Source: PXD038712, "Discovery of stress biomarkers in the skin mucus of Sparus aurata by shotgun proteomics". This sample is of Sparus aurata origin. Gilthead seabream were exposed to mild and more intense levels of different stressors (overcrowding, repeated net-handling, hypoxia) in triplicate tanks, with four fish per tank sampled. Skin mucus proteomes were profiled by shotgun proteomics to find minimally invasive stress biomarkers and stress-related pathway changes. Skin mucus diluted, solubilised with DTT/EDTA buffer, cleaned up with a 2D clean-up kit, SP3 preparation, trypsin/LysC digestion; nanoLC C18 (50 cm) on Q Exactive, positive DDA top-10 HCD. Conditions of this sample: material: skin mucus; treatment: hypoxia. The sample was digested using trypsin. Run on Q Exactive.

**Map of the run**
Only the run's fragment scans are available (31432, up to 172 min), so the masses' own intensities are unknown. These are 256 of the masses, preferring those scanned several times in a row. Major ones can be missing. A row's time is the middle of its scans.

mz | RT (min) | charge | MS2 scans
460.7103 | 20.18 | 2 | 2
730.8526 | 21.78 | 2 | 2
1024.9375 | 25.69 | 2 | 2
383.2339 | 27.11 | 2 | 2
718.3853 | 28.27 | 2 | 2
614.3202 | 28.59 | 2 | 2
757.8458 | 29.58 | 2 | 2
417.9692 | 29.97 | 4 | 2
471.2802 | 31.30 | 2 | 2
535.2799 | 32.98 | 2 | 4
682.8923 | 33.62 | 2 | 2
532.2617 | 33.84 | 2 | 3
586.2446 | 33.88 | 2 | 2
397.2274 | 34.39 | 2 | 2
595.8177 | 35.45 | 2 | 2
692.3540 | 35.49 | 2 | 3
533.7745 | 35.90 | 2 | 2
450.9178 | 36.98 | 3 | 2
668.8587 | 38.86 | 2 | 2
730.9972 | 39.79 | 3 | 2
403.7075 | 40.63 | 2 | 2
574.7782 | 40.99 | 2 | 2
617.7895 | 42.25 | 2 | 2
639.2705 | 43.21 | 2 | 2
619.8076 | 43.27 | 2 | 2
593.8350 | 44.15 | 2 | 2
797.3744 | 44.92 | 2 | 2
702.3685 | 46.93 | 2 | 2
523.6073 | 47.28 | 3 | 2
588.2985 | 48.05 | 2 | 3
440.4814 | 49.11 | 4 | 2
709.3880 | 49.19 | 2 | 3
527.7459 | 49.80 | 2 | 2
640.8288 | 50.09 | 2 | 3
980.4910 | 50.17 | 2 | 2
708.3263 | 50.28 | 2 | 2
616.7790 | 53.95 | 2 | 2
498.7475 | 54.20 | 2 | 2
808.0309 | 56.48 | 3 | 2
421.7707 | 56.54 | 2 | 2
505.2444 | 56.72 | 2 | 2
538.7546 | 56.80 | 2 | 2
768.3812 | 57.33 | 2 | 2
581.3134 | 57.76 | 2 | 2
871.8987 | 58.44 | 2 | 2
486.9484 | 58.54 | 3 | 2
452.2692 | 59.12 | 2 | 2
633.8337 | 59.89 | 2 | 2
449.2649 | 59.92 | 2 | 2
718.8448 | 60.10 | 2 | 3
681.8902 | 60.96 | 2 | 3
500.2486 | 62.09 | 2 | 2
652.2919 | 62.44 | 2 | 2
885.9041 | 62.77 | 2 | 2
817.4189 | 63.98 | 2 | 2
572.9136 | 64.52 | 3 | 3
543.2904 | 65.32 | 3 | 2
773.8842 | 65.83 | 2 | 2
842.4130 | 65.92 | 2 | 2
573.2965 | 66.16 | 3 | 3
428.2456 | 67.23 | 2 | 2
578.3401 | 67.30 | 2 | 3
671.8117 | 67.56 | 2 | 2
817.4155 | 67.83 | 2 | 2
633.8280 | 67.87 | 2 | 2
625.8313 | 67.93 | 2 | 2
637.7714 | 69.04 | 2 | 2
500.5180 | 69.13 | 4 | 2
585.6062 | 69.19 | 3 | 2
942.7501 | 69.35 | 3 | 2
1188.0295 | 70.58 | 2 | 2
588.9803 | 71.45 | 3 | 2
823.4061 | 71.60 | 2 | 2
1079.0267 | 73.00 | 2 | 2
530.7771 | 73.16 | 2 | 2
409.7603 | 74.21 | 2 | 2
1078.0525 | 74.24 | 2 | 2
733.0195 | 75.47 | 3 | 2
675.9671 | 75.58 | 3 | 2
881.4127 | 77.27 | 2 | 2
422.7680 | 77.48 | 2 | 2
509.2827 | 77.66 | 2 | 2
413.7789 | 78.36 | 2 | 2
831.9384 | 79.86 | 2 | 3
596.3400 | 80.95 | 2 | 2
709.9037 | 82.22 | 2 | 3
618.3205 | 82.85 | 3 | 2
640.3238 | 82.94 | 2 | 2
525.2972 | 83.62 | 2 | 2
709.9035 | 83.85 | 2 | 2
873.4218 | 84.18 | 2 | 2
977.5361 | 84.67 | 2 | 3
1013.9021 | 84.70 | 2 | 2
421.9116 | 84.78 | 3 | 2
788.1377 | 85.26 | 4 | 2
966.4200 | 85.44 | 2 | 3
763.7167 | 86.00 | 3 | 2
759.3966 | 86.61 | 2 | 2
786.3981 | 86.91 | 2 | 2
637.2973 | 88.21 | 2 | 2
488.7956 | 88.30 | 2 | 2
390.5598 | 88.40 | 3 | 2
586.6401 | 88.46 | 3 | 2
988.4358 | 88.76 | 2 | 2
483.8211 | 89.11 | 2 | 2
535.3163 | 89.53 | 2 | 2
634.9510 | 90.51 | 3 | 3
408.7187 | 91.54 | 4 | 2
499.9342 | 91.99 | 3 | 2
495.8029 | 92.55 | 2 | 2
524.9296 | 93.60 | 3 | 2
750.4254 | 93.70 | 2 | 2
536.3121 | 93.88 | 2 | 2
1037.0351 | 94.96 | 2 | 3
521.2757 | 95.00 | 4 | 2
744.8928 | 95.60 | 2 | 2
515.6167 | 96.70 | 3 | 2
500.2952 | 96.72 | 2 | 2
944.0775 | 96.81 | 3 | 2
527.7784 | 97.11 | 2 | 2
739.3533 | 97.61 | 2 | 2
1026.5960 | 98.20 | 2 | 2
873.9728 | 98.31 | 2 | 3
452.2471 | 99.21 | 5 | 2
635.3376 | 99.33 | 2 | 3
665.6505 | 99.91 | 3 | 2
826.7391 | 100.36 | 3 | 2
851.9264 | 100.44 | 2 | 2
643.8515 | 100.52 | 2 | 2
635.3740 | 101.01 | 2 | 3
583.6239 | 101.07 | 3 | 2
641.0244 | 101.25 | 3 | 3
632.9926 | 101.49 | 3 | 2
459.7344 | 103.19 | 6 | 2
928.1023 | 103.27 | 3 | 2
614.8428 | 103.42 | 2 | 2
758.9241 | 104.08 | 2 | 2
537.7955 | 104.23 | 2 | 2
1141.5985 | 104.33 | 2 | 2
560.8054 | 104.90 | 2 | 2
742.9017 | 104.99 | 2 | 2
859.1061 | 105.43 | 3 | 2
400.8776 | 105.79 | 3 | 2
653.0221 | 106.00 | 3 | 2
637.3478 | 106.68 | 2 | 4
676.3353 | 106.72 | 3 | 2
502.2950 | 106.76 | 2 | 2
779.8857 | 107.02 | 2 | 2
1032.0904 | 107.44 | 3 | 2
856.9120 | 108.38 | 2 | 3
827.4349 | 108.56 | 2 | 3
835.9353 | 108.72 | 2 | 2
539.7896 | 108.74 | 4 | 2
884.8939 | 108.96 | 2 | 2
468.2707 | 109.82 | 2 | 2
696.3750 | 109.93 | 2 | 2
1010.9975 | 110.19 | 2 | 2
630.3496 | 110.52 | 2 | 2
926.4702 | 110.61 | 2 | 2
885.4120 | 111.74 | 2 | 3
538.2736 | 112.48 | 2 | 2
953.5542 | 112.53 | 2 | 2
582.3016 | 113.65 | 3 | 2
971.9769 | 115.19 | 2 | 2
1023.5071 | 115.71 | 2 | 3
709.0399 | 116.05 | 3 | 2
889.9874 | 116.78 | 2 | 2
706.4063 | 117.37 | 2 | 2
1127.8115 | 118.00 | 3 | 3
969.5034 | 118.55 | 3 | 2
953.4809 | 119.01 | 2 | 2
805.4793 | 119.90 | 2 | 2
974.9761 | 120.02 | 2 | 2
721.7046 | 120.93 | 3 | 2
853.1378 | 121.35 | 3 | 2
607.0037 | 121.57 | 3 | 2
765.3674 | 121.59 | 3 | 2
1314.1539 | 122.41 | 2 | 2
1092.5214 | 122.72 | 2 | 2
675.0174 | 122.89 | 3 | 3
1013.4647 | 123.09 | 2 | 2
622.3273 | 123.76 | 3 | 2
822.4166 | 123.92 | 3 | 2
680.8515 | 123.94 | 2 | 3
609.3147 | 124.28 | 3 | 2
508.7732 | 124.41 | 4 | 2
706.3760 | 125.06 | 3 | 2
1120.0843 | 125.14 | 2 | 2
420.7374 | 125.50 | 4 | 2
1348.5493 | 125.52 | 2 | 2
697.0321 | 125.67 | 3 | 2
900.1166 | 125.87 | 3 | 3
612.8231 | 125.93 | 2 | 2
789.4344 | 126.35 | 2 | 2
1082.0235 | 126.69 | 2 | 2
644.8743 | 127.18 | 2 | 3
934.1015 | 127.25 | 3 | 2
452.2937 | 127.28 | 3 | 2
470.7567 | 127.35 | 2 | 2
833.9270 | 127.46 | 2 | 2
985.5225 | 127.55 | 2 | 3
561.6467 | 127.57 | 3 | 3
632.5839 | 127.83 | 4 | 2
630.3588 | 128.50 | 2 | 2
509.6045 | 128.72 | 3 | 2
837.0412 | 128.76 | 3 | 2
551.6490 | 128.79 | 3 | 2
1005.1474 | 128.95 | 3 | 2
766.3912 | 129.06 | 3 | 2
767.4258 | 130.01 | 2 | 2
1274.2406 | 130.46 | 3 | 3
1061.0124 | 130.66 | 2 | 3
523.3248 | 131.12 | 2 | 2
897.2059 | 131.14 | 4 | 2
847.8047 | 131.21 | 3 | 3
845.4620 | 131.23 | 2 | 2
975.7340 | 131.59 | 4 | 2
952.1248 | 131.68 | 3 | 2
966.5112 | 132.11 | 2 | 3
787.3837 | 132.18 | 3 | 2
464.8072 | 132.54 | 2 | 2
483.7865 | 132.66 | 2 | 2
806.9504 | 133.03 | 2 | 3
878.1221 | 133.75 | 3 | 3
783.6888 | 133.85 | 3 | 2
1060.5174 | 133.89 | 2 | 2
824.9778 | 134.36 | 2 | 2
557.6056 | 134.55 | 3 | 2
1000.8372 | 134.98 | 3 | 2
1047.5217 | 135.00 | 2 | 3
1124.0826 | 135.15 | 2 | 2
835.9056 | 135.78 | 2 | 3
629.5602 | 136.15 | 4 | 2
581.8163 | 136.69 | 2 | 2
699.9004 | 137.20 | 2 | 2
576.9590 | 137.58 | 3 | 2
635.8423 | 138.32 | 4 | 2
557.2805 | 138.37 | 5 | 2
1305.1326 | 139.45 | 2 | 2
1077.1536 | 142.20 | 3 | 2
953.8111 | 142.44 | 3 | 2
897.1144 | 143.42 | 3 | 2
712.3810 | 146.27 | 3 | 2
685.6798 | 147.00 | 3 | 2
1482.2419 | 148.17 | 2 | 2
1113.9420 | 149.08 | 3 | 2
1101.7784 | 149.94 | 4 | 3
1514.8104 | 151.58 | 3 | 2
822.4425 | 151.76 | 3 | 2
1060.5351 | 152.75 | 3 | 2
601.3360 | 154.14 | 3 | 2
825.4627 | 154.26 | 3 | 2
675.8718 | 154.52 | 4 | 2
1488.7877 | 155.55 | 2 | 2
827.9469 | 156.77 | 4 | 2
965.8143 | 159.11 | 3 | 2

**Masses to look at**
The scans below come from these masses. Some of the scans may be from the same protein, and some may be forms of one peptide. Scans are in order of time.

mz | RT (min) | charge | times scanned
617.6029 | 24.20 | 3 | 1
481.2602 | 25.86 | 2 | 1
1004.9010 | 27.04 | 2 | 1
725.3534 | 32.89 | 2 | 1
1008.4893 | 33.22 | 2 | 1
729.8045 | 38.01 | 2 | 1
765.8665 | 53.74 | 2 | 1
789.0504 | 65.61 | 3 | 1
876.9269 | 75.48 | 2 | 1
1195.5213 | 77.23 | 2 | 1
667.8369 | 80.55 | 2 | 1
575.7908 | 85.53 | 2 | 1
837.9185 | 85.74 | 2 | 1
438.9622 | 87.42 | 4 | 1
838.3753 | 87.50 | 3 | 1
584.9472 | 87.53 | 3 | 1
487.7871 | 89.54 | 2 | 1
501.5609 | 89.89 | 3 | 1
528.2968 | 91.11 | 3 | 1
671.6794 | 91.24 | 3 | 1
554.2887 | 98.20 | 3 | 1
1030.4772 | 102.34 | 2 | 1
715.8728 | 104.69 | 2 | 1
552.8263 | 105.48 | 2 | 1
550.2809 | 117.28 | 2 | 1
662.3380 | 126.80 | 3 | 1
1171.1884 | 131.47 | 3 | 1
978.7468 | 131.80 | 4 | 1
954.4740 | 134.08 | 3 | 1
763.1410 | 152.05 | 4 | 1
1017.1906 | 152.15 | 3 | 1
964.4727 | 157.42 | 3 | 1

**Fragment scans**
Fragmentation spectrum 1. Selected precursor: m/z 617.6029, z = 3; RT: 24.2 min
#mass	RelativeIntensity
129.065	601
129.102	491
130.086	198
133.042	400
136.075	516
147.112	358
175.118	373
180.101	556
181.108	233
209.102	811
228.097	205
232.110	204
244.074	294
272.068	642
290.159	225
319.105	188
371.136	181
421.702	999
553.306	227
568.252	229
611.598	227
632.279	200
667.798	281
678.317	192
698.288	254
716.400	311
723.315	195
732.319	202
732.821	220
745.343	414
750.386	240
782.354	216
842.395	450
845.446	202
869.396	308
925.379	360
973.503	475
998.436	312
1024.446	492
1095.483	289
Best hit: QC(+57.02)VEAAGHEYDTNTQK
ID confidence: very likely
Lower-ranked matches: none
Peak annotations: 129.102 -> y1-H2O | 130.086 -> y1-NH3 | 133.042 -> immonium C(cam) | 136.075 -> immonium Y | 147.112 -> y1 | 180.101 -> y3-NH3^2 | 272.068 -> b2-NH3 | 371.136 -> b3-NH3 | 568.252 -> y9^2 | 611.598 -> prec-H2O^3 | 632.279 -> y11^2 | 667.798 -> y12^2 | 698.288 -> b7-H2O | 723.315 -> y13-H2O^2 | 732.319 -> y13^2 | 732.821 -> y13^2 iso1 | 869.396 -> y7 | 998.436 -> y8

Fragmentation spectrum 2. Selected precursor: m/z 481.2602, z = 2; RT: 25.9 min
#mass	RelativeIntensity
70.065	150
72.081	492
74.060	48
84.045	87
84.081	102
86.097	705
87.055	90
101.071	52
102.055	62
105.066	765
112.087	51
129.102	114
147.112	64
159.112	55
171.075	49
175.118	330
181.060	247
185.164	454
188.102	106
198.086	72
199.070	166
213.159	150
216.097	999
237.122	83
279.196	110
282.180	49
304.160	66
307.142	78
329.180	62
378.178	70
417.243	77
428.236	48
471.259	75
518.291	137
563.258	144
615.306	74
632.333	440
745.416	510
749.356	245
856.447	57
Best hit: VLSVGQAC(+57.02)K
ID confidence: very likely
Lower-ranked matches: none
Peak annotations: 72.081 -> immonium V | 84.045 -> immonium Q-NH3 | 84.081 -> immonium K-NH3 | 86.097 -> immonium L/I | 101.071 -> immonium Q | 129.102 -> y1-H2O | 147.112 -> y1 | 185.164 -> a2 | 213.159 -> b2 | 282.180 -> b3-H2O | 307.142 -> y2 | 378.178 -> y3 | 563.258 -> y5 | 749.356 -> y7
Another precursor seems to contribute: SQINTLER (2+), giving 175.118 -> y1 | 216.097 -> b2 | 304.160 -> y2 | 329.180 -> b3 | 417.243 -> y3 | 518.291 -> y4 | 632.333 -> y5 | 745.416 -> y6

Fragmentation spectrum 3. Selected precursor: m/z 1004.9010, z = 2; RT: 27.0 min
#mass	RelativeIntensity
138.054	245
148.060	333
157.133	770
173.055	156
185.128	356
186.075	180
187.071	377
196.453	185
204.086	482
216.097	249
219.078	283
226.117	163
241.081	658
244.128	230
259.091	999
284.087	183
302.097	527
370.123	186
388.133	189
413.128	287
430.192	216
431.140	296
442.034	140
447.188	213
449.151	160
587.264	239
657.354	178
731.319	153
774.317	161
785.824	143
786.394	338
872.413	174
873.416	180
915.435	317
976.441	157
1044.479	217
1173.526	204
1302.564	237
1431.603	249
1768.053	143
Best hit: no reliable match

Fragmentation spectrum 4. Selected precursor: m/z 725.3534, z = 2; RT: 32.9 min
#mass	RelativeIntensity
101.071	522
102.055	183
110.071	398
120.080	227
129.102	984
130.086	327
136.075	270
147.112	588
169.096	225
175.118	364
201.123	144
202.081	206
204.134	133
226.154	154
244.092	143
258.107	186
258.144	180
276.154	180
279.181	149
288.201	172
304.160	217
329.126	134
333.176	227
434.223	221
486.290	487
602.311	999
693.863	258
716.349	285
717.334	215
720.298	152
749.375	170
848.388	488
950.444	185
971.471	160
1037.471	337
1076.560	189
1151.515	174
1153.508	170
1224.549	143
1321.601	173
Best hit: KPAC(+57.02)YLDPATGEK
ID confidence: near certain
Lower-ranked matches: none
Peak annotations: 102.055 -> immonium E | 129.102 -> y1-H2O | 130.086 -> y1-NH3 | 136.075 -> immonium Y | 147.112 -> y1 | 169.096 -> PA internal | 226.154 -> b2 | 258.144 -> y2-H2O | 276.154 -> y2 | 279.181 -> b3-H2O | 329.126 -> PAC(+57.02) internal | 333.176 -> y3 | 434.223 -> y4 | 602.311 -> y6 | 716.349 -> prec-H2O^2 | 717.334 -> y7 | 720.298 -> PAC(+57.02)YLD internal | 848.388 -> b7 | 1153.508 -> y10 | 1224.549 -> y11 | 1321.601 -> y12
Another precursor seems to contribute: GDQNSGDYEPIEK (2+), giving 486.290 -> y4 | 950.444 -> y8 | 1037.471 -> y9 | 1151.515 -> y10

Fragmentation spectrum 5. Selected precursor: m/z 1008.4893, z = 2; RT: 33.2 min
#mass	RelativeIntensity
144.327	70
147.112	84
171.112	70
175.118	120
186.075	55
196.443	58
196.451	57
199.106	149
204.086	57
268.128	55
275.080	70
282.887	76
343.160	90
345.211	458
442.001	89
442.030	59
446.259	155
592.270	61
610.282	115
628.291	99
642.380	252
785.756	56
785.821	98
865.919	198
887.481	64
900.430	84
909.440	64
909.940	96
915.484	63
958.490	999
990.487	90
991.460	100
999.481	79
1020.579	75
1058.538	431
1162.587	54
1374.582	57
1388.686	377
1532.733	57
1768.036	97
Best hit: TPSPTGSPETSSSSAPVTPTK
ID confidence: near certain
Lower-ranked matches: none
Peak annotations: 147.112 -> y1 | 171.112 -> a2 | 199.106 -> b2 | 268.128 -> b3-H2O | 343.160 -> SPTG internal | 345.211 -> y3 | 446.259 -> y4 | 610.282 -> b7-H2O | 628.291 -> b7 | 642.380 -> y6 | 865.919 -> y18^2 | 887.481 -> y9 | 900.430 -> y19-H2O^2 | 909.440 -> y19^2 | 909.940 -> y19^2 iso1 | 999.481 -> prec-H2O^2 | 1162.587 -> y12 | 1374.582 -> b15 | 1388.686 -> y14 | 1532.733 -> y16

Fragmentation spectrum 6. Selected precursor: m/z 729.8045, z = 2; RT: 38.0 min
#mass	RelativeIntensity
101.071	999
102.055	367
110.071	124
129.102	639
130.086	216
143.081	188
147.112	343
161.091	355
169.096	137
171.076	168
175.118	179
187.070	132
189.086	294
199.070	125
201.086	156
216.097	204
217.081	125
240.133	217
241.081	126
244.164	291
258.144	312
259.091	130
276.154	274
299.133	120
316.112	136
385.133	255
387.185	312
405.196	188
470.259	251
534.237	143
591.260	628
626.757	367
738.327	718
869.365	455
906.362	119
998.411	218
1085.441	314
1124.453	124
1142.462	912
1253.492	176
Best hit: TSQGSEMFGEEEK
ID confidence: near certain
Lower-ranked matches: none
Peak annotations: 101.071 -> immonium Q | 102.055 -> immonium E | 129.102 -> y1-H2O | 130.086 -> y1-NH3 | 147.112 -> y1 | 161.091 -> a2 | 171.076 -> b2-H2O | 187.070 -> GE internal | 189.086 -> b2 | 199.070 -> SE-H2O internal | 216.097 -> SQ internal | 217.081 -> SE internal | 241.081 -> EE-H2O internal | 258.144 -> y2-H2O | 259.091 -> EE internal | 276.154 -> y2 | 299.133 -> b3-H2O | 316.112 -> GEE internal | 387.185 -> y3-H2O | 405.196 -> y3 | 534.237 -> y4 | 591.260 -> y5 | 626.757 -> y11-H2O^2 | 738.327 -> y6 | 869.365 -> y7 | 998.411 -> y8 | 1085.441 -> y9 | 1124.453 -> y10-H2O | 1142.462 -> y10 | 1253.492 -> y11-NH3

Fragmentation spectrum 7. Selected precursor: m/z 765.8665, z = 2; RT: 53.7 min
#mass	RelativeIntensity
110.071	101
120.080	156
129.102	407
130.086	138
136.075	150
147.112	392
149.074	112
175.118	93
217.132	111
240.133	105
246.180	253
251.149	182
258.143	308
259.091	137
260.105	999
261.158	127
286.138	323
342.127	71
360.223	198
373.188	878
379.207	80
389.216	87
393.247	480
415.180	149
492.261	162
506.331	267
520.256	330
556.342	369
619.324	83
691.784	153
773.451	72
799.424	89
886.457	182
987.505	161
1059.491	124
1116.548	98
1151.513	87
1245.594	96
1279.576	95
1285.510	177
Best hit: (+42.01)-SGVEETSNEPVNVK
ID confidence: near certain
Lower-ranked matches: none
Peak annotations: 129.102 -> y1-H2O | 130.086 -> y1-NH3 | 147.112 -> y1 | 246.180 -> y2 | 258.143 -> a3 | 286.138 -> b3 | 360.223 -> y3 | 415.180 -> b4 | 556.342 -> y5 | 799.424 -> y7 | 886.457 -> y8 | 987.505 -> y9 | 1116.548 -> y10 | 1245.594 -> y11

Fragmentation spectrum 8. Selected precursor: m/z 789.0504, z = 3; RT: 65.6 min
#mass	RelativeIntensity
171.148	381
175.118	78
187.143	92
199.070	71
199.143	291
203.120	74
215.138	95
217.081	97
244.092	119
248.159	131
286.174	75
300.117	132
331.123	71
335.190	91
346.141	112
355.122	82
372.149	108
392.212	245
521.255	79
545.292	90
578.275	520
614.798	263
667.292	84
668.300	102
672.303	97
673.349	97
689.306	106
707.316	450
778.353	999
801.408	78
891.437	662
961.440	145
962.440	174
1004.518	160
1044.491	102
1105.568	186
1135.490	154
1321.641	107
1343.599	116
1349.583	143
Best hit: VVSSTAQQDQSETLLAEGEGSTK
ID confidence: near certain
Lower-ranked matches: none
Peak annotations: 171.148 -> a2 | 187.143 -> TL-CO internal | 199.070 -> SE-H2O internal | 199.143 -> b2 | 215.138 -> TL internal | 217.081 -> SE internal | 244.092 -> QD internal | 248.159 -> y2 | 286.174 -> b3 | 331.123 -> DQS internal | 335.190 -> y3 | 372.149 -> QQD internal | 392.212 -> y4 | 521.255 -> y5 | 545.292 -> b6 | 578.275 -> y6 | 673.349 -> b7 | 689.306 -> y7-H2O | 707.316 -> y7 | 778.353 -> y8 | 801.408 -> b8 | 891.437 -> y9 | 1004.518 -> y10 | 1044.491 -> b10 | 1105.568 -> y11 | 1321.641 -> y13 | 1343.599 -> b13-H2O

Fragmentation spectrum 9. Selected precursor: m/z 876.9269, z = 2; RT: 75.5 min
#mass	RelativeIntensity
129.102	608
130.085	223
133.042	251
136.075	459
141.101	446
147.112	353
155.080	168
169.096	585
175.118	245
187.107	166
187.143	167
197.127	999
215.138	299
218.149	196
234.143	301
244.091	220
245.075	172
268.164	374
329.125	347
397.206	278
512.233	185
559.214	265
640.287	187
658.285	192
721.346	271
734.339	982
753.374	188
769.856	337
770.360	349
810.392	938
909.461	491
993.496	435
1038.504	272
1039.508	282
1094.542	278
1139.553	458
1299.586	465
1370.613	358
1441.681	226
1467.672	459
Best hit: LTAPAC(+57.02)TEVGLQDYSK
ID confidence: near certain
Lower-ranked matches: none
Peak annotations: 129.102 -> y1-H2O | 130.085 -> y1-NH3 | 133.042 -> immonium C(cam) | 136.075 -> immonium Y | 141.101 -> AP-CO internal | 147.112 -> y1 | 169.096 -> AP internal | 187.143 -> a2 | 197.127 -> b2-H2O | 215.138 -> b2 | 234.143 -> y2 | 244.091 -> QD internal | 268.164 -> b3-H2O | 329.125 -> PAC(+57.02) internal | 397.206 -> y3 | 512.233 -> y4 | 559.214 -> PAC(+57.02)TE internal | 640.287 -> y5 | 658.285 -> PAC(+57.02)TEV internal | 734.339 -> y13^2 | 753.374 -> y6 | 769.856 -> y14^2 | 770.360 -> y14^2 iso1 | 810.392 -> y7 | 909.461 -> y8 | 1038.504 -> y9 | 1039.508 -> y9 iso1 | 1139.553 -> y10 | 1299.586 -> y11 | 1370.613 -> y12 | 1467.672 -> y13

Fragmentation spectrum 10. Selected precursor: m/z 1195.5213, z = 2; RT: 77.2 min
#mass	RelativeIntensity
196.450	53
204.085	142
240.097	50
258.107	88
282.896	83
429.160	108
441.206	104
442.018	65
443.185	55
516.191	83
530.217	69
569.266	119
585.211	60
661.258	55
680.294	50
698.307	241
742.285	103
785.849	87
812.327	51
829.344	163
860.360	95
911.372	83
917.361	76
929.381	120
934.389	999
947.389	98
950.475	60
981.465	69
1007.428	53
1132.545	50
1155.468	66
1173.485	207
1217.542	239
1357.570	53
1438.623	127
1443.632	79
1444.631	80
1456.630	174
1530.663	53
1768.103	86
Best hit: SGISSPSDESPEPSVPASGQQEMS
ID confidence: toss-up
Lower-ranked matches: none
Peak annotations: 240.097 -> QE-H2O internal | 258.107 -> QE internal | 429.160 -> PSDE internal | 441.206 -> PASGQ internal | 443.185 -> GQQE internal | 516.191 -> PSDES internal | 569.266 -> PASGQQ internal | 661.258 -> y6-H2O | 860.360 -> b9 | 917.361 -> y9-NH3 | 929.381 -> b10-H2O | 934.389 -> y9 | 947.389 -> b10 | 1155.468 -> b12-H2O | 1173.485 -> b12 | 1217.542 -> y12 | 1357.570 -> b14 | 1438.623 -> b15-H2O | 1443.632 -> y14 | 1444.631 -> y14 iso1 | 1456.630 -> b15 | 1530.663 -> y15

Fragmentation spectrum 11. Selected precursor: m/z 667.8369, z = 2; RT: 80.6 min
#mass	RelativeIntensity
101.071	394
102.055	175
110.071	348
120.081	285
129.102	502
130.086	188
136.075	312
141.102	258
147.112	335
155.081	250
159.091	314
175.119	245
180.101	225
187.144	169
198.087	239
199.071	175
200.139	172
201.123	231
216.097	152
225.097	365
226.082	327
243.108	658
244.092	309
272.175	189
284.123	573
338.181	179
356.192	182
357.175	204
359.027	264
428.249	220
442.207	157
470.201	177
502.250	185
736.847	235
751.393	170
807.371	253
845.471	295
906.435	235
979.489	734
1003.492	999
Best hit: QNIPMTVEQFK
ID confidence: very likely
Lower-ranked matches: none
Peak annotations: 101.071 -> a1 | 102.055 -> immonium E | 120.081 -> immonium F | 129.102 -> y1-H2O | 130.086 -> y1-NH3 | 147.112 -> y1 | 225.097 -> b2-H2O | 226.082 -> b2-NH3 | 243.108 -> b2 | 338.181 -> b3-H2O | 356.192 -> b3 | 357.175 -> VEQ internal | 751.393 -> y6 | 979.489 -> y8

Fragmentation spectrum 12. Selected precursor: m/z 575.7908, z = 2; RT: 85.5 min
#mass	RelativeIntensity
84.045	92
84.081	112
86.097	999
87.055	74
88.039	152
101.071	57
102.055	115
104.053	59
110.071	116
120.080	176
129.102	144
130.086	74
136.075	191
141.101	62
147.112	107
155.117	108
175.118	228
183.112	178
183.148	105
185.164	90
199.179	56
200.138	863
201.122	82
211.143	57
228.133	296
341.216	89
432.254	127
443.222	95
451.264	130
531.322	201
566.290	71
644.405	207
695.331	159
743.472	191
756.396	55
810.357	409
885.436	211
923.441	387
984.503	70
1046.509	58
Best hit: NLIDEDLYR
ID confidence: near certain
Lower-ranked matches: none
Peak annotations: 84.045 -> immonium E-H2O | 86.097 -> immonium L/I | 87.055 -> a1 | 88.039 -> immonium D | 102.055 -> immonium E | 136.075 -> immonium Y | 175.118 -> y1 | 200.138 -> a2 | 228.133 -> b2 | 341.216 -> b3 | 451.264 -> y3 | 566.290 -> y4 | 695.331 -> y5 | 810.357 -> y6 | 923.441 -> y7

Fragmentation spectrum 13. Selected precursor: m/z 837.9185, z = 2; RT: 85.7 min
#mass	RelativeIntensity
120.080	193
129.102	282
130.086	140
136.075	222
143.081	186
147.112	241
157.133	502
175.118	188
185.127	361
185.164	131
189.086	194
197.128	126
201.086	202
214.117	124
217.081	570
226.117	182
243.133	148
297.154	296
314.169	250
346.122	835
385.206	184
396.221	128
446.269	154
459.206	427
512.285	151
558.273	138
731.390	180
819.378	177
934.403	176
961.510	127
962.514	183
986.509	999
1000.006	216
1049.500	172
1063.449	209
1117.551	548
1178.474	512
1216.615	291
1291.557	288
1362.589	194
Best hit: SEEIVMPDEQTGLVK
ID confidence: very likely
Lower-ranked matches: none
Peak annotations: 129.102 -> y1-H2O | 130.086 -> y1-NH3 | 147.112 -> y1 | 189.086 -> a2 | 217.081 -> b2 | 243.133 -> EI internal | 346.122 -> b3 | 459.206 -> b4 | 558.273 -> b5 | 986.509 -> y9 | 1117.551 -> y10 | 1216.615 -> y11

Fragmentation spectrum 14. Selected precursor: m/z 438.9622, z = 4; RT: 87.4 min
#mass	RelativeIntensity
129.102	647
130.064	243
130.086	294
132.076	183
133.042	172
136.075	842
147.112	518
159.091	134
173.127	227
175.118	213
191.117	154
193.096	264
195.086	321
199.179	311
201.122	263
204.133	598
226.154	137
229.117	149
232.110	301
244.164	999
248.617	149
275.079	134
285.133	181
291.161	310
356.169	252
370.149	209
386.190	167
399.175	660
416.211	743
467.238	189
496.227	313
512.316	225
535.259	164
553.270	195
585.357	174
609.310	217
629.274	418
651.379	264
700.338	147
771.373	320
Best hit: GHFGPINC(+57.02)VAFHPDGK
ID confidence: near certain
Lower-ranked matches: none
Peak annotations: 129.102 -> y1-H2O | 130.086 -> y1-NH3 | 133.042 -> immonium C(cam) | 147.112 -> y1 | 195.086 -> b2 | 204.133 -> y2 | 248.617 -> b5^2 | 356.169 -> AFH internal | 386.190 -> y7^2 | 399.175 -> b4 | 416.211 -> y4 | 496.227 -> b5 | 535.259 -> y5-H2O | 553.270 -> y5 | 609.310 -> b6 | 700.338 -> y6 | 771.373 -> y7

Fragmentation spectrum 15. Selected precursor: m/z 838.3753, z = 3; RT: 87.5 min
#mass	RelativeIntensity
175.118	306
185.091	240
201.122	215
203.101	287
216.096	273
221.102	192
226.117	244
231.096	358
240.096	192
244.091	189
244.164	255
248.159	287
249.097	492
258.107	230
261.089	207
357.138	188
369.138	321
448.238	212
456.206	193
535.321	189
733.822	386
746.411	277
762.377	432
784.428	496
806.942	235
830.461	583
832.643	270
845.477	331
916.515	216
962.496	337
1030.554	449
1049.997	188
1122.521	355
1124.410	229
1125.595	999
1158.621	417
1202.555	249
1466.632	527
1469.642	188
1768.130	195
Best hit: no peptide assigned

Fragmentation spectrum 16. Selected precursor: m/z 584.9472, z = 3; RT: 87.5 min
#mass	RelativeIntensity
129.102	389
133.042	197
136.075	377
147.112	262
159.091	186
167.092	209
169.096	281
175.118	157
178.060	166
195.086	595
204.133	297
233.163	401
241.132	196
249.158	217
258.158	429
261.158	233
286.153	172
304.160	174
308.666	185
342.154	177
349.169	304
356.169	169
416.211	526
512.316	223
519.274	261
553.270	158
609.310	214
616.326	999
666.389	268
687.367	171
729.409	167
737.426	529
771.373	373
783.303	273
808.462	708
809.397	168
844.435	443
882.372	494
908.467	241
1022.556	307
The same neutral mass as scan 14, at another charge and at about the same time. Recurring here: that scan's b2, b6, y1, y2, y4, y5 and y7.
Best hit: GHFGPINC(+57.02)VAFHPDGK
ID confidence: near certain
Lower-ranked matches: none
Peak annotations: 129.102 -> y1-H2O | 133.042 -> immonium C(cam) | 147.112 -> y1 | 167.092 -> a2 | 195.086 -> b2 | 204.133 -> y2 | 342.154 -> b3 | 356.169 -> AFH internal | 416.211 -> y4 | 553.270 -> y5 | 609.310 -> b6 | 771.373 -> y7
Another precursor seems to contribute: KGVNLPGAAVDLPAVSDK (3+), giving 349.169 -> y3 | 512.316 -> b5 | 519.274 -> y5 | 616.326 -> y6 | 666.389 -> b7 | 729.409 -> y7 | 737.426 -> b8 | 808.462 -> b9 | 844.435 -> y8 | 1022.556 -> b11

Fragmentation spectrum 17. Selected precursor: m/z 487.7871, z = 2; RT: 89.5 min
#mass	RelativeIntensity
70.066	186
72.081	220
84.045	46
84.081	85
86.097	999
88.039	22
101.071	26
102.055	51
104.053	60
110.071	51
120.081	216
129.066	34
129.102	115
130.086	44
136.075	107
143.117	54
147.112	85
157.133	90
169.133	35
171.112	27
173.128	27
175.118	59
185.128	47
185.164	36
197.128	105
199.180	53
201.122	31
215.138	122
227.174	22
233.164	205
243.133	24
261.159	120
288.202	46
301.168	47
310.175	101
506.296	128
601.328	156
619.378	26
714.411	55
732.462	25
Best hit: FIIPSEIR
ID confidence: very likely
Lower-ranked matches: none
Peak annotations: 70.066 -> immonium P | 84.045 -> immonium E-H2O | 86.097 -> immonium L/I | 102.055 -> immonium E | 120.081 -> immonium F | 175.118 -> y1 | 199.180 -> II-CO internal | 215.138 -> EI-CO internal | 227.174 -> II internal | 233.164 -> a2 | 243.133 -> EI internal | 261.159 -> b2 | 288.202 -> y2 | 301.168 -> y5^2 | 601.328 -> y5 | 714.411 -> y6

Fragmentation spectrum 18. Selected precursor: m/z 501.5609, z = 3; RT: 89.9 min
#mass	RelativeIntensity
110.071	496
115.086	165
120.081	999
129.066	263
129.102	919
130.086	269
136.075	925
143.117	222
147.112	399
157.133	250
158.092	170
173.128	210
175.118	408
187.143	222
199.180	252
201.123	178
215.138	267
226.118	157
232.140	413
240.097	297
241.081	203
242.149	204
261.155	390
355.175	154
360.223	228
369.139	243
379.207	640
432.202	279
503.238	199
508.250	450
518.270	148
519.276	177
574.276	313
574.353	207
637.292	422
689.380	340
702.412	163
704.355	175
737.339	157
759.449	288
Best hit: FFHAAYEEEFGR
ID confidence: near certain
Lower-ranked matches: none
Peak annotations: 110.071 -> immonium H | 120.081 -> immonium F | 136.075 -> immonium Y | 158.092 -> y1-NH3 | 175.118 -> y1 | 232.140 -> y2 | 379.207 -> y3 | 432.202 -> b3 | 503.238 -> b4 | 508.250 -> y4 | 574.276 -> b5 | 637.292 -> y5 | 737.339 -> b6

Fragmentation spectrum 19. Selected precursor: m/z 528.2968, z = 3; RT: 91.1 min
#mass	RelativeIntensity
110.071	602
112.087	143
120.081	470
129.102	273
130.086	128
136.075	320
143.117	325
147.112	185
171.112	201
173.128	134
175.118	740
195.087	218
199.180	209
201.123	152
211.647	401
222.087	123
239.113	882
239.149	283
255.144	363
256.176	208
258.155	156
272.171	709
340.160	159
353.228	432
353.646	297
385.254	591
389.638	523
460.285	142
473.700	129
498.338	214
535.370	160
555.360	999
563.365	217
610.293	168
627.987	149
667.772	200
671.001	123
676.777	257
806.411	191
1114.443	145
Best hit: LGELQGNHFTVVIR
ID confidence: toss-up
Lower-ranked matches: none
Peak annotations: 110.071 -> immonium H | 112.087 -> immonium R-NH3 | 120.081 -> immonium F | 143.117 -> a2 | 171.112 -> b2 | 175.118 -> y1

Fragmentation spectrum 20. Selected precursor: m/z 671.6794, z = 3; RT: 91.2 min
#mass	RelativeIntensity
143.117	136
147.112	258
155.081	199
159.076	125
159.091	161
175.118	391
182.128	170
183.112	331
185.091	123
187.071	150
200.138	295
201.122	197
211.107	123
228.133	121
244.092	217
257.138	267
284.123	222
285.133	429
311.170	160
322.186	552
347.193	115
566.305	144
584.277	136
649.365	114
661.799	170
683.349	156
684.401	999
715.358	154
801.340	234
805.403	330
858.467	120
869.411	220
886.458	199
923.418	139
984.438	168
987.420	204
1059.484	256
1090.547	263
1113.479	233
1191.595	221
Best hit: HFVISHTTGFSDPAIVER
ID confidence: very likely
Lower-ranked matches: none
Peak annotations: 175.118 -> y1 | 257.138 -> a2 | 284.123 -> DPA internal | 285.133 -> b2 | 566.305 -> b5-H2O | 684.401 -> y6 | 715.358 -> y13^2 | 886.458 -> y8 | 1090.547 -> y10 | 1191.595 -> y11

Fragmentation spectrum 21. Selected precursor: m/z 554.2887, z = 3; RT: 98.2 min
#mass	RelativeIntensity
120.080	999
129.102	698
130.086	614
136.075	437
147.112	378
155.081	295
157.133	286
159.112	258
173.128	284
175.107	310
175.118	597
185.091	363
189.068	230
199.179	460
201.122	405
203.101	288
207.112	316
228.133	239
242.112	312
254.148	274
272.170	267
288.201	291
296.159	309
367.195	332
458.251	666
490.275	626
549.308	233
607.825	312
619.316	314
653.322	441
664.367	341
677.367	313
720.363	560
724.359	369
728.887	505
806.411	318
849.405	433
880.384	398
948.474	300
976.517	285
Best hit: ATSISPGVVETEFAPR
ID confidence: very likely
Lower-ranked matches: none
Peak annotations: 120.080 -> immonium F | 155.081 -> b2-H2O | 175.118 -> y1 | 242.112 -> b3-H2O | 254.148 -> PGV internal | 272.170 -> y2 | 490.275 -> y4 | 619.316 -> y5 | 720.363 -> y6 | 849.405 -> y7 | 948.474 -> y8

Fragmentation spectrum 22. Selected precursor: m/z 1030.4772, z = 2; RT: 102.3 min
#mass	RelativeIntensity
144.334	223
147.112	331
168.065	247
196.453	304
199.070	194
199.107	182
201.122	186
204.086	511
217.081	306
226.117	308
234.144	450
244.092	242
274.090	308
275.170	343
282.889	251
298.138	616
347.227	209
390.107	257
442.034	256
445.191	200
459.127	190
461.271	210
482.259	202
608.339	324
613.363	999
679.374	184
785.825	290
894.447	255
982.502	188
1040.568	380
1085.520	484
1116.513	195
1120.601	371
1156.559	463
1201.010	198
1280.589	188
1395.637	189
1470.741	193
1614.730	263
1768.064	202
Best hit: C(+57.02)NDSLDDTVAENLPQIQK
ID confidence: very likely
Lower-ranked matches: none
Peak annotations: 147.112 -> y1 | 275.170 -> y2 | 390.107 -> b3 | 445.191 -> LDDT internal | 459.127 -> b4-H2O | 613.363 -> y5 | 1040.568 -> y9 | 1470.741 -> y13

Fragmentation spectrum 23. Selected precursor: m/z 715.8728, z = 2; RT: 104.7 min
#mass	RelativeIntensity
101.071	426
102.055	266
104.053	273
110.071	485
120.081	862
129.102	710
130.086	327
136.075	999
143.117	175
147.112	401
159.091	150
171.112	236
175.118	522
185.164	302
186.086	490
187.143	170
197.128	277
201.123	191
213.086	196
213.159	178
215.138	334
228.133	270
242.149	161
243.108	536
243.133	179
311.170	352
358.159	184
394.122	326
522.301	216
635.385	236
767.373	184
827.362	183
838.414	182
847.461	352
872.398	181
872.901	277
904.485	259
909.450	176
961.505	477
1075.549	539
Best hit: ANGLNGGPDISFLR
ID confidence: near certain
Lower-ranked matches: none
Peak annotations: 120.081 -> immonium F | 175.118 -> y1 | 186.086 -> b2 | 243.108 -> b3 | 522.301 -> y4 | 635.385 -> y5 | 847.461 -> y7 | 904.485 -> y8 | 961.505 -> y9 | 1075.549 -> y10

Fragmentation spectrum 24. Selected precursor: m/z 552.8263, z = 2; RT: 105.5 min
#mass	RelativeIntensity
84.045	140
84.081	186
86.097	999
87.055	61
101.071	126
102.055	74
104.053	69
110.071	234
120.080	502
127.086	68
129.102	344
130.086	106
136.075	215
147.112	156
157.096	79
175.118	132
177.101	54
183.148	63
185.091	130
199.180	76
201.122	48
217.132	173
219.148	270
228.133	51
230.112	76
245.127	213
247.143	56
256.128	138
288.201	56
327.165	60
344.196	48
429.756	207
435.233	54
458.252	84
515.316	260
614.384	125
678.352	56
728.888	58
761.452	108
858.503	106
Best hit: FVPFVPTGIK
ID confidence: near certain
Lower-ranked matches: none
Peak annotations: 84.081 -> immonium K-NH3 | 86.097 -> immonium L/I | 120.080 -> immonium F | 129.102 -> y1-H2O | 130.086 -> y1-NH3 | 147.112 -> y1 | 217.132 -> PF-CO internal | 219.148 -> a2 | 245.127 -> PF internal | 247.143 -> b2 | 256.128 -> PTG internal | 344.196 -> b3 | 429.756 -> y8^2 | 515.316 -> y5 | 614.384 -> y6 | 761.452 -> y7 | 858.503 -> y8

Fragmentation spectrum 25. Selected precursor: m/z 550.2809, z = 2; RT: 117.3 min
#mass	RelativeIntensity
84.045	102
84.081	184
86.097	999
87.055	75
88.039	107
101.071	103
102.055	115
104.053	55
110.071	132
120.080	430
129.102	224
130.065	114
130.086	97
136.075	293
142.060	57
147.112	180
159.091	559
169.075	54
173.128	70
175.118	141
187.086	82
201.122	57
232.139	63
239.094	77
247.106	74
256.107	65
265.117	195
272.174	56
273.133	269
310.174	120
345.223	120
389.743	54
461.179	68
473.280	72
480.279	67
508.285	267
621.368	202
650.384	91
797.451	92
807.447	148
Best hit: EYWLYLGR
ID confidence: near certain
Lower-ranked matches: none
Peak annotations: 84.045 -> immonium E-H2O | 86.097 -> immonium L/I | 102.055 -> a1 | 136.075 -> immonium Y | 159.091 -> immonium W | 175.118 -> y1 | 232.139 -> y2 | 265.117 -> a2 | 345.223 -> y3 | 461.179 -> b3-H2O | 508.285 -> y4 | 621.368 -> y5 | 807.447 -> y6

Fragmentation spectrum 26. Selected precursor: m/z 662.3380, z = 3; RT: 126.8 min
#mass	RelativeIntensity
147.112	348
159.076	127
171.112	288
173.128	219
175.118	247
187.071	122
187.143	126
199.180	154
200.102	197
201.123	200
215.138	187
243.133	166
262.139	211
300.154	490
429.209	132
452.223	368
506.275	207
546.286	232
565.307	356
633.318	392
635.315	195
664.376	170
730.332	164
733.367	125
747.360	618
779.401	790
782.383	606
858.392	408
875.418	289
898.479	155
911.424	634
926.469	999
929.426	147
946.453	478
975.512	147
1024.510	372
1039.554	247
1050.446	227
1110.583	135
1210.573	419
Best hit: NSLHIVDFLAQNSGNLDK
ID confidence: near certain
Lower-ranked matches: none
Peak annotations: 147.112 -> y1 | 173.128 -> SL-CO internal | 200.102 -> AQ internal | 201.123 -> SL internal | 262.139 -> y2 | 429.209 -> y8-H2O^2 | 452.223 -> b4 | 546.286 -> y5 | 565.307 -> b5 | 633.318 -> y6 | 664.376 -> b6 | 730.332 -> y7-NH3 | 747.360 -> y7 | 779.401 -> b7 | 858.392 -> y8-NH3 | 875.418 -> y8 | 898.479 -> a8 | 926.469 -> b8 | 929.426 -> y9-NH3 | 946.453 -> y9 | 1039.554 -> b9 | 1110.583 -> b10

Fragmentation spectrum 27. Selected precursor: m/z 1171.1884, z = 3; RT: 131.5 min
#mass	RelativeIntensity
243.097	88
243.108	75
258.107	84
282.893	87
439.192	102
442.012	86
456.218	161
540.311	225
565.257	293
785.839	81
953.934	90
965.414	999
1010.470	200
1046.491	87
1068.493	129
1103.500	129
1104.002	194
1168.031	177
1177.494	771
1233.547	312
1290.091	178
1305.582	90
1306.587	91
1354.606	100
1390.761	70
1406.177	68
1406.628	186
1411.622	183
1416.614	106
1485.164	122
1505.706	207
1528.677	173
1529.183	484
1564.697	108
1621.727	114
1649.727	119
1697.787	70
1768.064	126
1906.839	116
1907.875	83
Best hit: NVGNASFNEIMEADLSAQDVTKPDPTSDMQMR
ID confidence: very likely
Lower-ranked matches: none
Peak annotations: 243.108 -> GNA internal | 439.192 -> b5-NH3 | 456.218 -> b5 | 565.257 -> y4 | 953.934 -> y17^2 | 965.414 -> y8 | 1010.470 -> y18^2 | 1046.491 -> b10 | 1103.500 -> y20^2 | 1104.002 -> y20^2 iso1 | 1168.031 -> b22^2 | 1177.494 -> y10 | 1233.547 -> y22^2 | 1290.091 -> y23^2 | 1305.582 -> y11 | 1306.587 -> b12 | 1354.606 -> y24^2 | 1406.628 -> y12 | 1411.622 -> y25^2 | 1485.164 -> y26^2 | 1505.706 -> y13 | 1528.677 -> y27^2 | 1529.183 -> y27^2 iso1 | 1649.727 -> y30^2 | 1906.839 -> y17

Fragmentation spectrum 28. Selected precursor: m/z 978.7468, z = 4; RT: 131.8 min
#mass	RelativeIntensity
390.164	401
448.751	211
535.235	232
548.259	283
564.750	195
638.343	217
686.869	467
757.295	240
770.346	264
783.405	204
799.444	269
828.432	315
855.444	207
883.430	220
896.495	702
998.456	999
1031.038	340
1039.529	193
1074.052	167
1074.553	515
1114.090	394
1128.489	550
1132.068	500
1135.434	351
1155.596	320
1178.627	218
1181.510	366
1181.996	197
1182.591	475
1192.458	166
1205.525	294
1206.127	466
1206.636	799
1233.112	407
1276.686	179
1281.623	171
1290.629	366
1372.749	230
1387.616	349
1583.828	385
Best hit: LPQGGGEMIDPYEIPSPPIQHAPNPPPANPPPYPGLR via the M+1 peak
ID confidence: very likely
Lower-ranked matches: none
Peak annotations: 390.164 -> PYE internal | 448.751 -> y8^2 | 638.343 -> y12^2 | 686.869 -> y13^2 | 770.346 -> b8 | 799.444 -> y7 | 883.430 -> b9 | 896.495 -> y8 | 998.456 -> b10 | 1114.090 -> y21^2 | 1178.627 -> y11 | 1206.127 -> y23^2 | 1206.636 -> y23^2 iso1 | 1387.616 -> b13 | 1583.828 -> y15

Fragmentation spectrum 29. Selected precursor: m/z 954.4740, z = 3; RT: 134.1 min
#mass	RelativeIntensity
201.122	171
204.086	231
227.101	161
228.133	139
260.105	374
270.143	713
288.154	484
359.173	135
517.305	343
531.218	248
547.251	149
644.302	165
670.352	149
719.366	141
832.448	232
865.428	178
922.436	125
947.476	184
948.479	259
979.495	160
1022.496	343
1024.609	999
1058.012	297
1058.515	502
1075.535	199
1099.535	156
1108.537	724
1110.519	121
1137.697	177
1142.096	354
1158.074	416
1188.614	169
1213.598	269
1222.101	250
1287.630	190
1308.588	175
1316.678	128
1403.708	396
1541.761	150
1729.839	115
Best hit: TSVMQVTASLDSTHSQLQDLSDQLTR
ID confidence: near certain
Lower-ranked matches: none
Peak annotations: 201.122 -> VT internal | 228.133 -> QV internal | 260.105 -> MQ internal | 270.143 -> b3-H2O | 288.154 -> b3 | 359.173 -> VMQ internal | 517.305 -> y4 | 547.251 -> b5 | 719.366 -> y6 | 832.448 -> y7 | 922.436 -> y16^2 | 947.476 -> y8 | 1022.496 -> y18^2 | 1058.012 -> y19^2 | 1058.515 -> y9-NH3 | 1075.535 -> y9 | 1099.535 -> y20-H2O^2 | 1108.537 -> y20^2 | 1158.074 -> y21^2 | 1188.614 -> y10 | 1213.598 -> y22-NH3^2 | 1222.101 -> y22^2 | 1287.630 -> y23^2 | 1316.678 -> y11 | 1403.708 -> y12

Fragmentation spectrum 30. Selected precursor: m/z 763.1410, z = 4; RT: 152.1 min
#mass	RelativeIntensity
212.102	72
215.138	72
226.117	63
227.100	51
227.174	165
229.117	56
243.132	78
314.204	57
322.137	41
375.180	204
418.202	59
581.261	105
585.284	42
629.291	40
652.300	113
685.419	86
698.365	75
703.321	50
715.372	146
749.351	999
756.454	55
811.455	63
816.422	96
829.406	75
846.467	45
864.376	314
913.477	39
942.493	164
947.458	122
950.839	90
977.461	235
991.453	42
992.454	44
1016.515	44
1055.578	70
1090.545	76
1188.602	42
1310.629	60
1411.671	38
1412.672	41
Best hit: LLSPESALMLLEAQAATGYIIDPAYNER
ID confidence: near certain
Lower-ranked matches: none
Peak annotations: 215.138 -> LE-CO internal | 227.100 -> PE internal | 227.174 -> b2 | 229.117 -> ID internal | 243.132 -> LE internal | 314.204 -> b3 | 322.137 -> TGY internal | 375.180 -> y6^2 | 418.202 -> y3 | 581.261 -> y4 | 629.291 -> PESALM internal | 652.300 -> y5 | 698.365 -> b7 | 749.351 -> y6 | 811.455 -> b8 | 864.376 -> y7 | 942.493 -> b9 | 977.461 -> y8 | 1055.578 -> b10 | 1090.545 -> y9 | 1310.629 -> y11 | 1411.671 -> y12 | 1412.672 -> y12 iso1

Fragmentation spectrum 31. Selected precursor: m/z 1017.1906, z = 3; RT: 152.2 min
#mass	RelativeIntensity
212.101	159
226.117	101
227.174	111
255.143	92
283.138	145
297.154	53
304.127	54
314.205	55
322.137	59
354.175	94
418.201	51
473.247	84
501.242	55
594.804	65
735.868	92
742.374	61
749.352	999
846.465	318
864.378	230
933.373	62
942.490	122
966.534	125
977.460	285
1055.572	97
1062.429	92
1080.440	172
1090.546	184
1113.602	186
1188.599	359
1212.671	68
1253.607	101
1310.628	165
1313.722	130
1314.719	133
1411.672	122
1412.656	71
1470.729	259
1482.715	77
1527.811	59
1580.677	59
Same neutral mass as scan 30, in a different charge state and at about the same time. Shared peaks include scan 30's b10, y3, y6, y7, y8, y9, y11 and y12.
Best hit: LLSPESALMLLEAQAATGYIIDPAYNER
ID confidence: very likely
Lower-ranked matches: none
Peak annotations: 227.174 -> b2 | 304.127 -> TGY-H2O internal | 314.205 -> b3 | 322.137 -> TGY internal | 418.201 -> y3 | 749.352 -> y6 | 864.378 -> y7 | 942.490 -> b9 | 977.460 -> y8 | 1055.572 -> b10 | 1090.546 -> y9 | 1253.607 -> y10 | 1310.628 -> y11 | 1411.672 -> y12 | 1482.715 -> y13

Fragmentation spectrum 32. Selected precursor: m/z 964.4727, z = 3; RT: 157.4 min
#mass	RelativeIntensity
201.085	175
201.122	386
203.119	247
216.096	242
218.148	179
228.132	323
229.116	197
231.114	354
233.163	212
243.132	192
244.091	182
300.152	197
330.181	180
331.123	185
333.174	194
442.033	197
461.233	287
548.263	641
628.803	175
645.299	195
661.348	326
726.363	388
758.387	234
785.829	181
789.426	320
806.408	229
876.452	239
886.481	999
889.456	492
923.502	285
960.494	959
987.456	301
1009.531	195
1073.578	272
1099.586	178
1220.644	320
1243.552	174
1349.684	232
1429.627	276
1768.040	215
Best hit: MVVEWLNDPSEELEFIADILSQDAK
ID confidence: near certain
Lower-ranked matches: none
Peak annotations: 201.122 -> y2-NH3 | 203.119 -> a2 | 216.096 -> SQ internal | 218.148 -> y2 | 228.132 -> LN internal | 229.116 -> VE internal | 231.114 -> b2 | 243.132 -> EL internal | 244.091 -> QD internal | 300.152 -> IAD internal | 330.181 -> b3 | 331.123 -> SQD internal | 333.174 -> y3 | 461.233 -> y4 | 548.263 -> y5 | 645.299 -> b5 | 661.348 -> y6 | 758.387 -> b6 | 889.456 -> y8 | 960.494 -> y9 | 987.456 -> b8 | 1073.578 -> y10 | 1220.644 -> y11 | 1349.684 -> y12 | 1429.627 -> b12

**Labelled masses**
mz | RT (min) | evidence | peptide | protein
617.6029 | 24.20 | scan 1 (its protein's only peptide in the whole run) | QC(+57.02)VEAAGHEYDTNTQK | VPS16 (rests on one peptide)
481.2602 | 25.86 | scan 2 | VLSVGQAC(+57.02)K | DSP
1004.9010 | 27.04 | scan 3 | unknown | -
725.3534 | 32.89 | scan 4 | KPAC(+57.02)YLDPATGEK | DSP
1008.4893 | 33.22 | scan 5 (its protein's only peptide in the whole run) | TPSPTGSPETSSSSAPVTPTK | VCPIP1 (rests on one peptide)
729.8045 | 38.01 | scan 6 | TSQGSEMFGEEEK | DSP
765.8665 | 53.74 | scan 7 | (+42.01)-SGVEETSNEPVNVK | FNTA
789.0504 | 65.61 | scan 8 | VVSSTAQQDQSETLLAEGEGSTK | GBF1
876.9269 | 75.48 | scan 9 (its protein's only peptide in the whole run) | LTAPAC(+57.02)TEVGLQDYSK | MECR (rests on one peptide)
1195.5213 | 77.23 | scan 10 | SGISSPSDESPEPSVPASGQQEMS (uncertain) | FNTA, if the peptide is right
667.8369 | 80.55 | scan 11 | QNIPMTVEQFK | GBF1
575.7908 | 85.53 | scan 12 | NLIDEDLYR | DSP
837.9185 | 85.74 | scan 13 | SEEIVMPDEQTGLVK | GBF1
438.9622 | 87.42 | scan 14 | GHFGPINC(+57.02)VAFHPDGK | EIF3I
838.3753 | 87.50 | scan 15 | unknown | -
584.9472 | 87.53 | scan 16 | GHFGPINC(+57.02)VAFHPDGK | EIF3I
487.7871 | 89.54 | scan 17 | FIIPSEIR | ACTR10
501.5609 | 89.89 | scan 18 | FFHAAYEEEFGR | EIF3I
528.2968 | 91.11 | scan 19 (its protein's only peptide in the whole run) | LGELQGNHFTVVIR (uncertain) | PUS7, if the peptide is right (rests on one peptide)
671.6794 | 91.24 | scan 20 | HFVISHTTGFSDPAIVER | FNTA
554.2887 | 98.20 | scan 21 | ATSISPGVVETEFAPR | Dehydrogenase/reductase SDR family member 11 (A0A671TDC0)
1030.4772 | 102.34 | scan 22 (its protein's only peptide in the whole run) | C(+57.02)NDSLDDTVAENLPQIQK | Neoverrucotoxin subunit beta-like (A0A671Y9P0) (rests on one peptide)
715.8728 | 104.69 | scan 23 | ANGLNGGPDISFLR | Epidermal growth factor receptor kinase substrate 8-like protein 1 (A0A671W3Y2)
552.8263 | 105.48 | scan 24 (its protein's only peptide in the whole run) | FVPFVPTGIK | LUM (rests on one peptide)
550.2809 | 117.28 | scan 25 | EYWLYLGR | FNTA
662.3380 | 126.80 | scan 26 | NSLHIVDFLAQNSGNLDK | asap2b
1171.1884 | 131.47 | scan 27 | NVGNASFNEIMEADLSAQDVTKPDPTSDMQMR | asap2b
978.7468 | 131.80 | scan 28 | LPQGGGEMIDPYEIPSPPIQHAPNPPPANPPPYPGLR via the M+1 peak | Epidermal growth factor receptor kinase substrate 8-like protein 1 (A0A671W3Y2)
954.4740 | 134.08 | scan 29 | TSVMQVTASLDSTHSQLQDLSDQLTR | DSP
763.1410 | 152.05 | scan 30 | LLSPESALMLLEAQAATGYIIDPAYNER | DSP
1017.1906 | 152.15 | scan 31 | LLSPESALMLLEAQAATGYIIDPAYNER | DSP
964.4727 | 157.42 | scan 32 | MVVEWLNDPSEELEFIADILSQDAK | FNTA

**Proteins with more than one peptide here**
- Scans 2, 4, 6, 12, 29, 30 and 31: 6 peptides of Desmoplakin (DSP, A0A671Y523). These scans cover residues 594-606, 1093-1118, 1884-1911, 1949-1957, 1997-2005 and 2010-2022 of its 2715 residues.
- Scans 7, 20, 25 and 32: 4 peptides of Protein farnesyltransferase/geranylgeranyltransferase type-1 subunit alpha (FNTA, A0A671YB80). These scans cover residues 2-15, 150-174, 217-234 and 337-344 of its 373 residues. Scan 10 may belong here too.
- Scans 8, 11 and 13: 3 peptides of Golgi-specific brefeldin A-resistance guanine nucleotide exchange factor 1 (GBF1, A0A671UFB0). These scans cover residues 595-617, 843-853 and 879-893 of its 1876 residues.
- Scans 14, 16 and 18: 2 peptides of Eukaryotic translation initiation factor 3 subunit I (EIF3I, A0A671THB7). These scans cover residues 269-280 and 283-298 of its 325 residues.
- Scans 23 and 28: 2 peptides of Epidermal growth factor receptor kinase substrate 8-like protein 1 (LOC115571062, A0A671W3Y2). These scans cover residues 174-224 of its 703 residues.
- Scans 26 and 27: 2 peptides of ArfGAP with SH3 domain, ankyrin repeat and PH domain 2b (asap2b, A0A671VZ50). These scans cover residues 491-522 and 599-616 of its 1019 residues.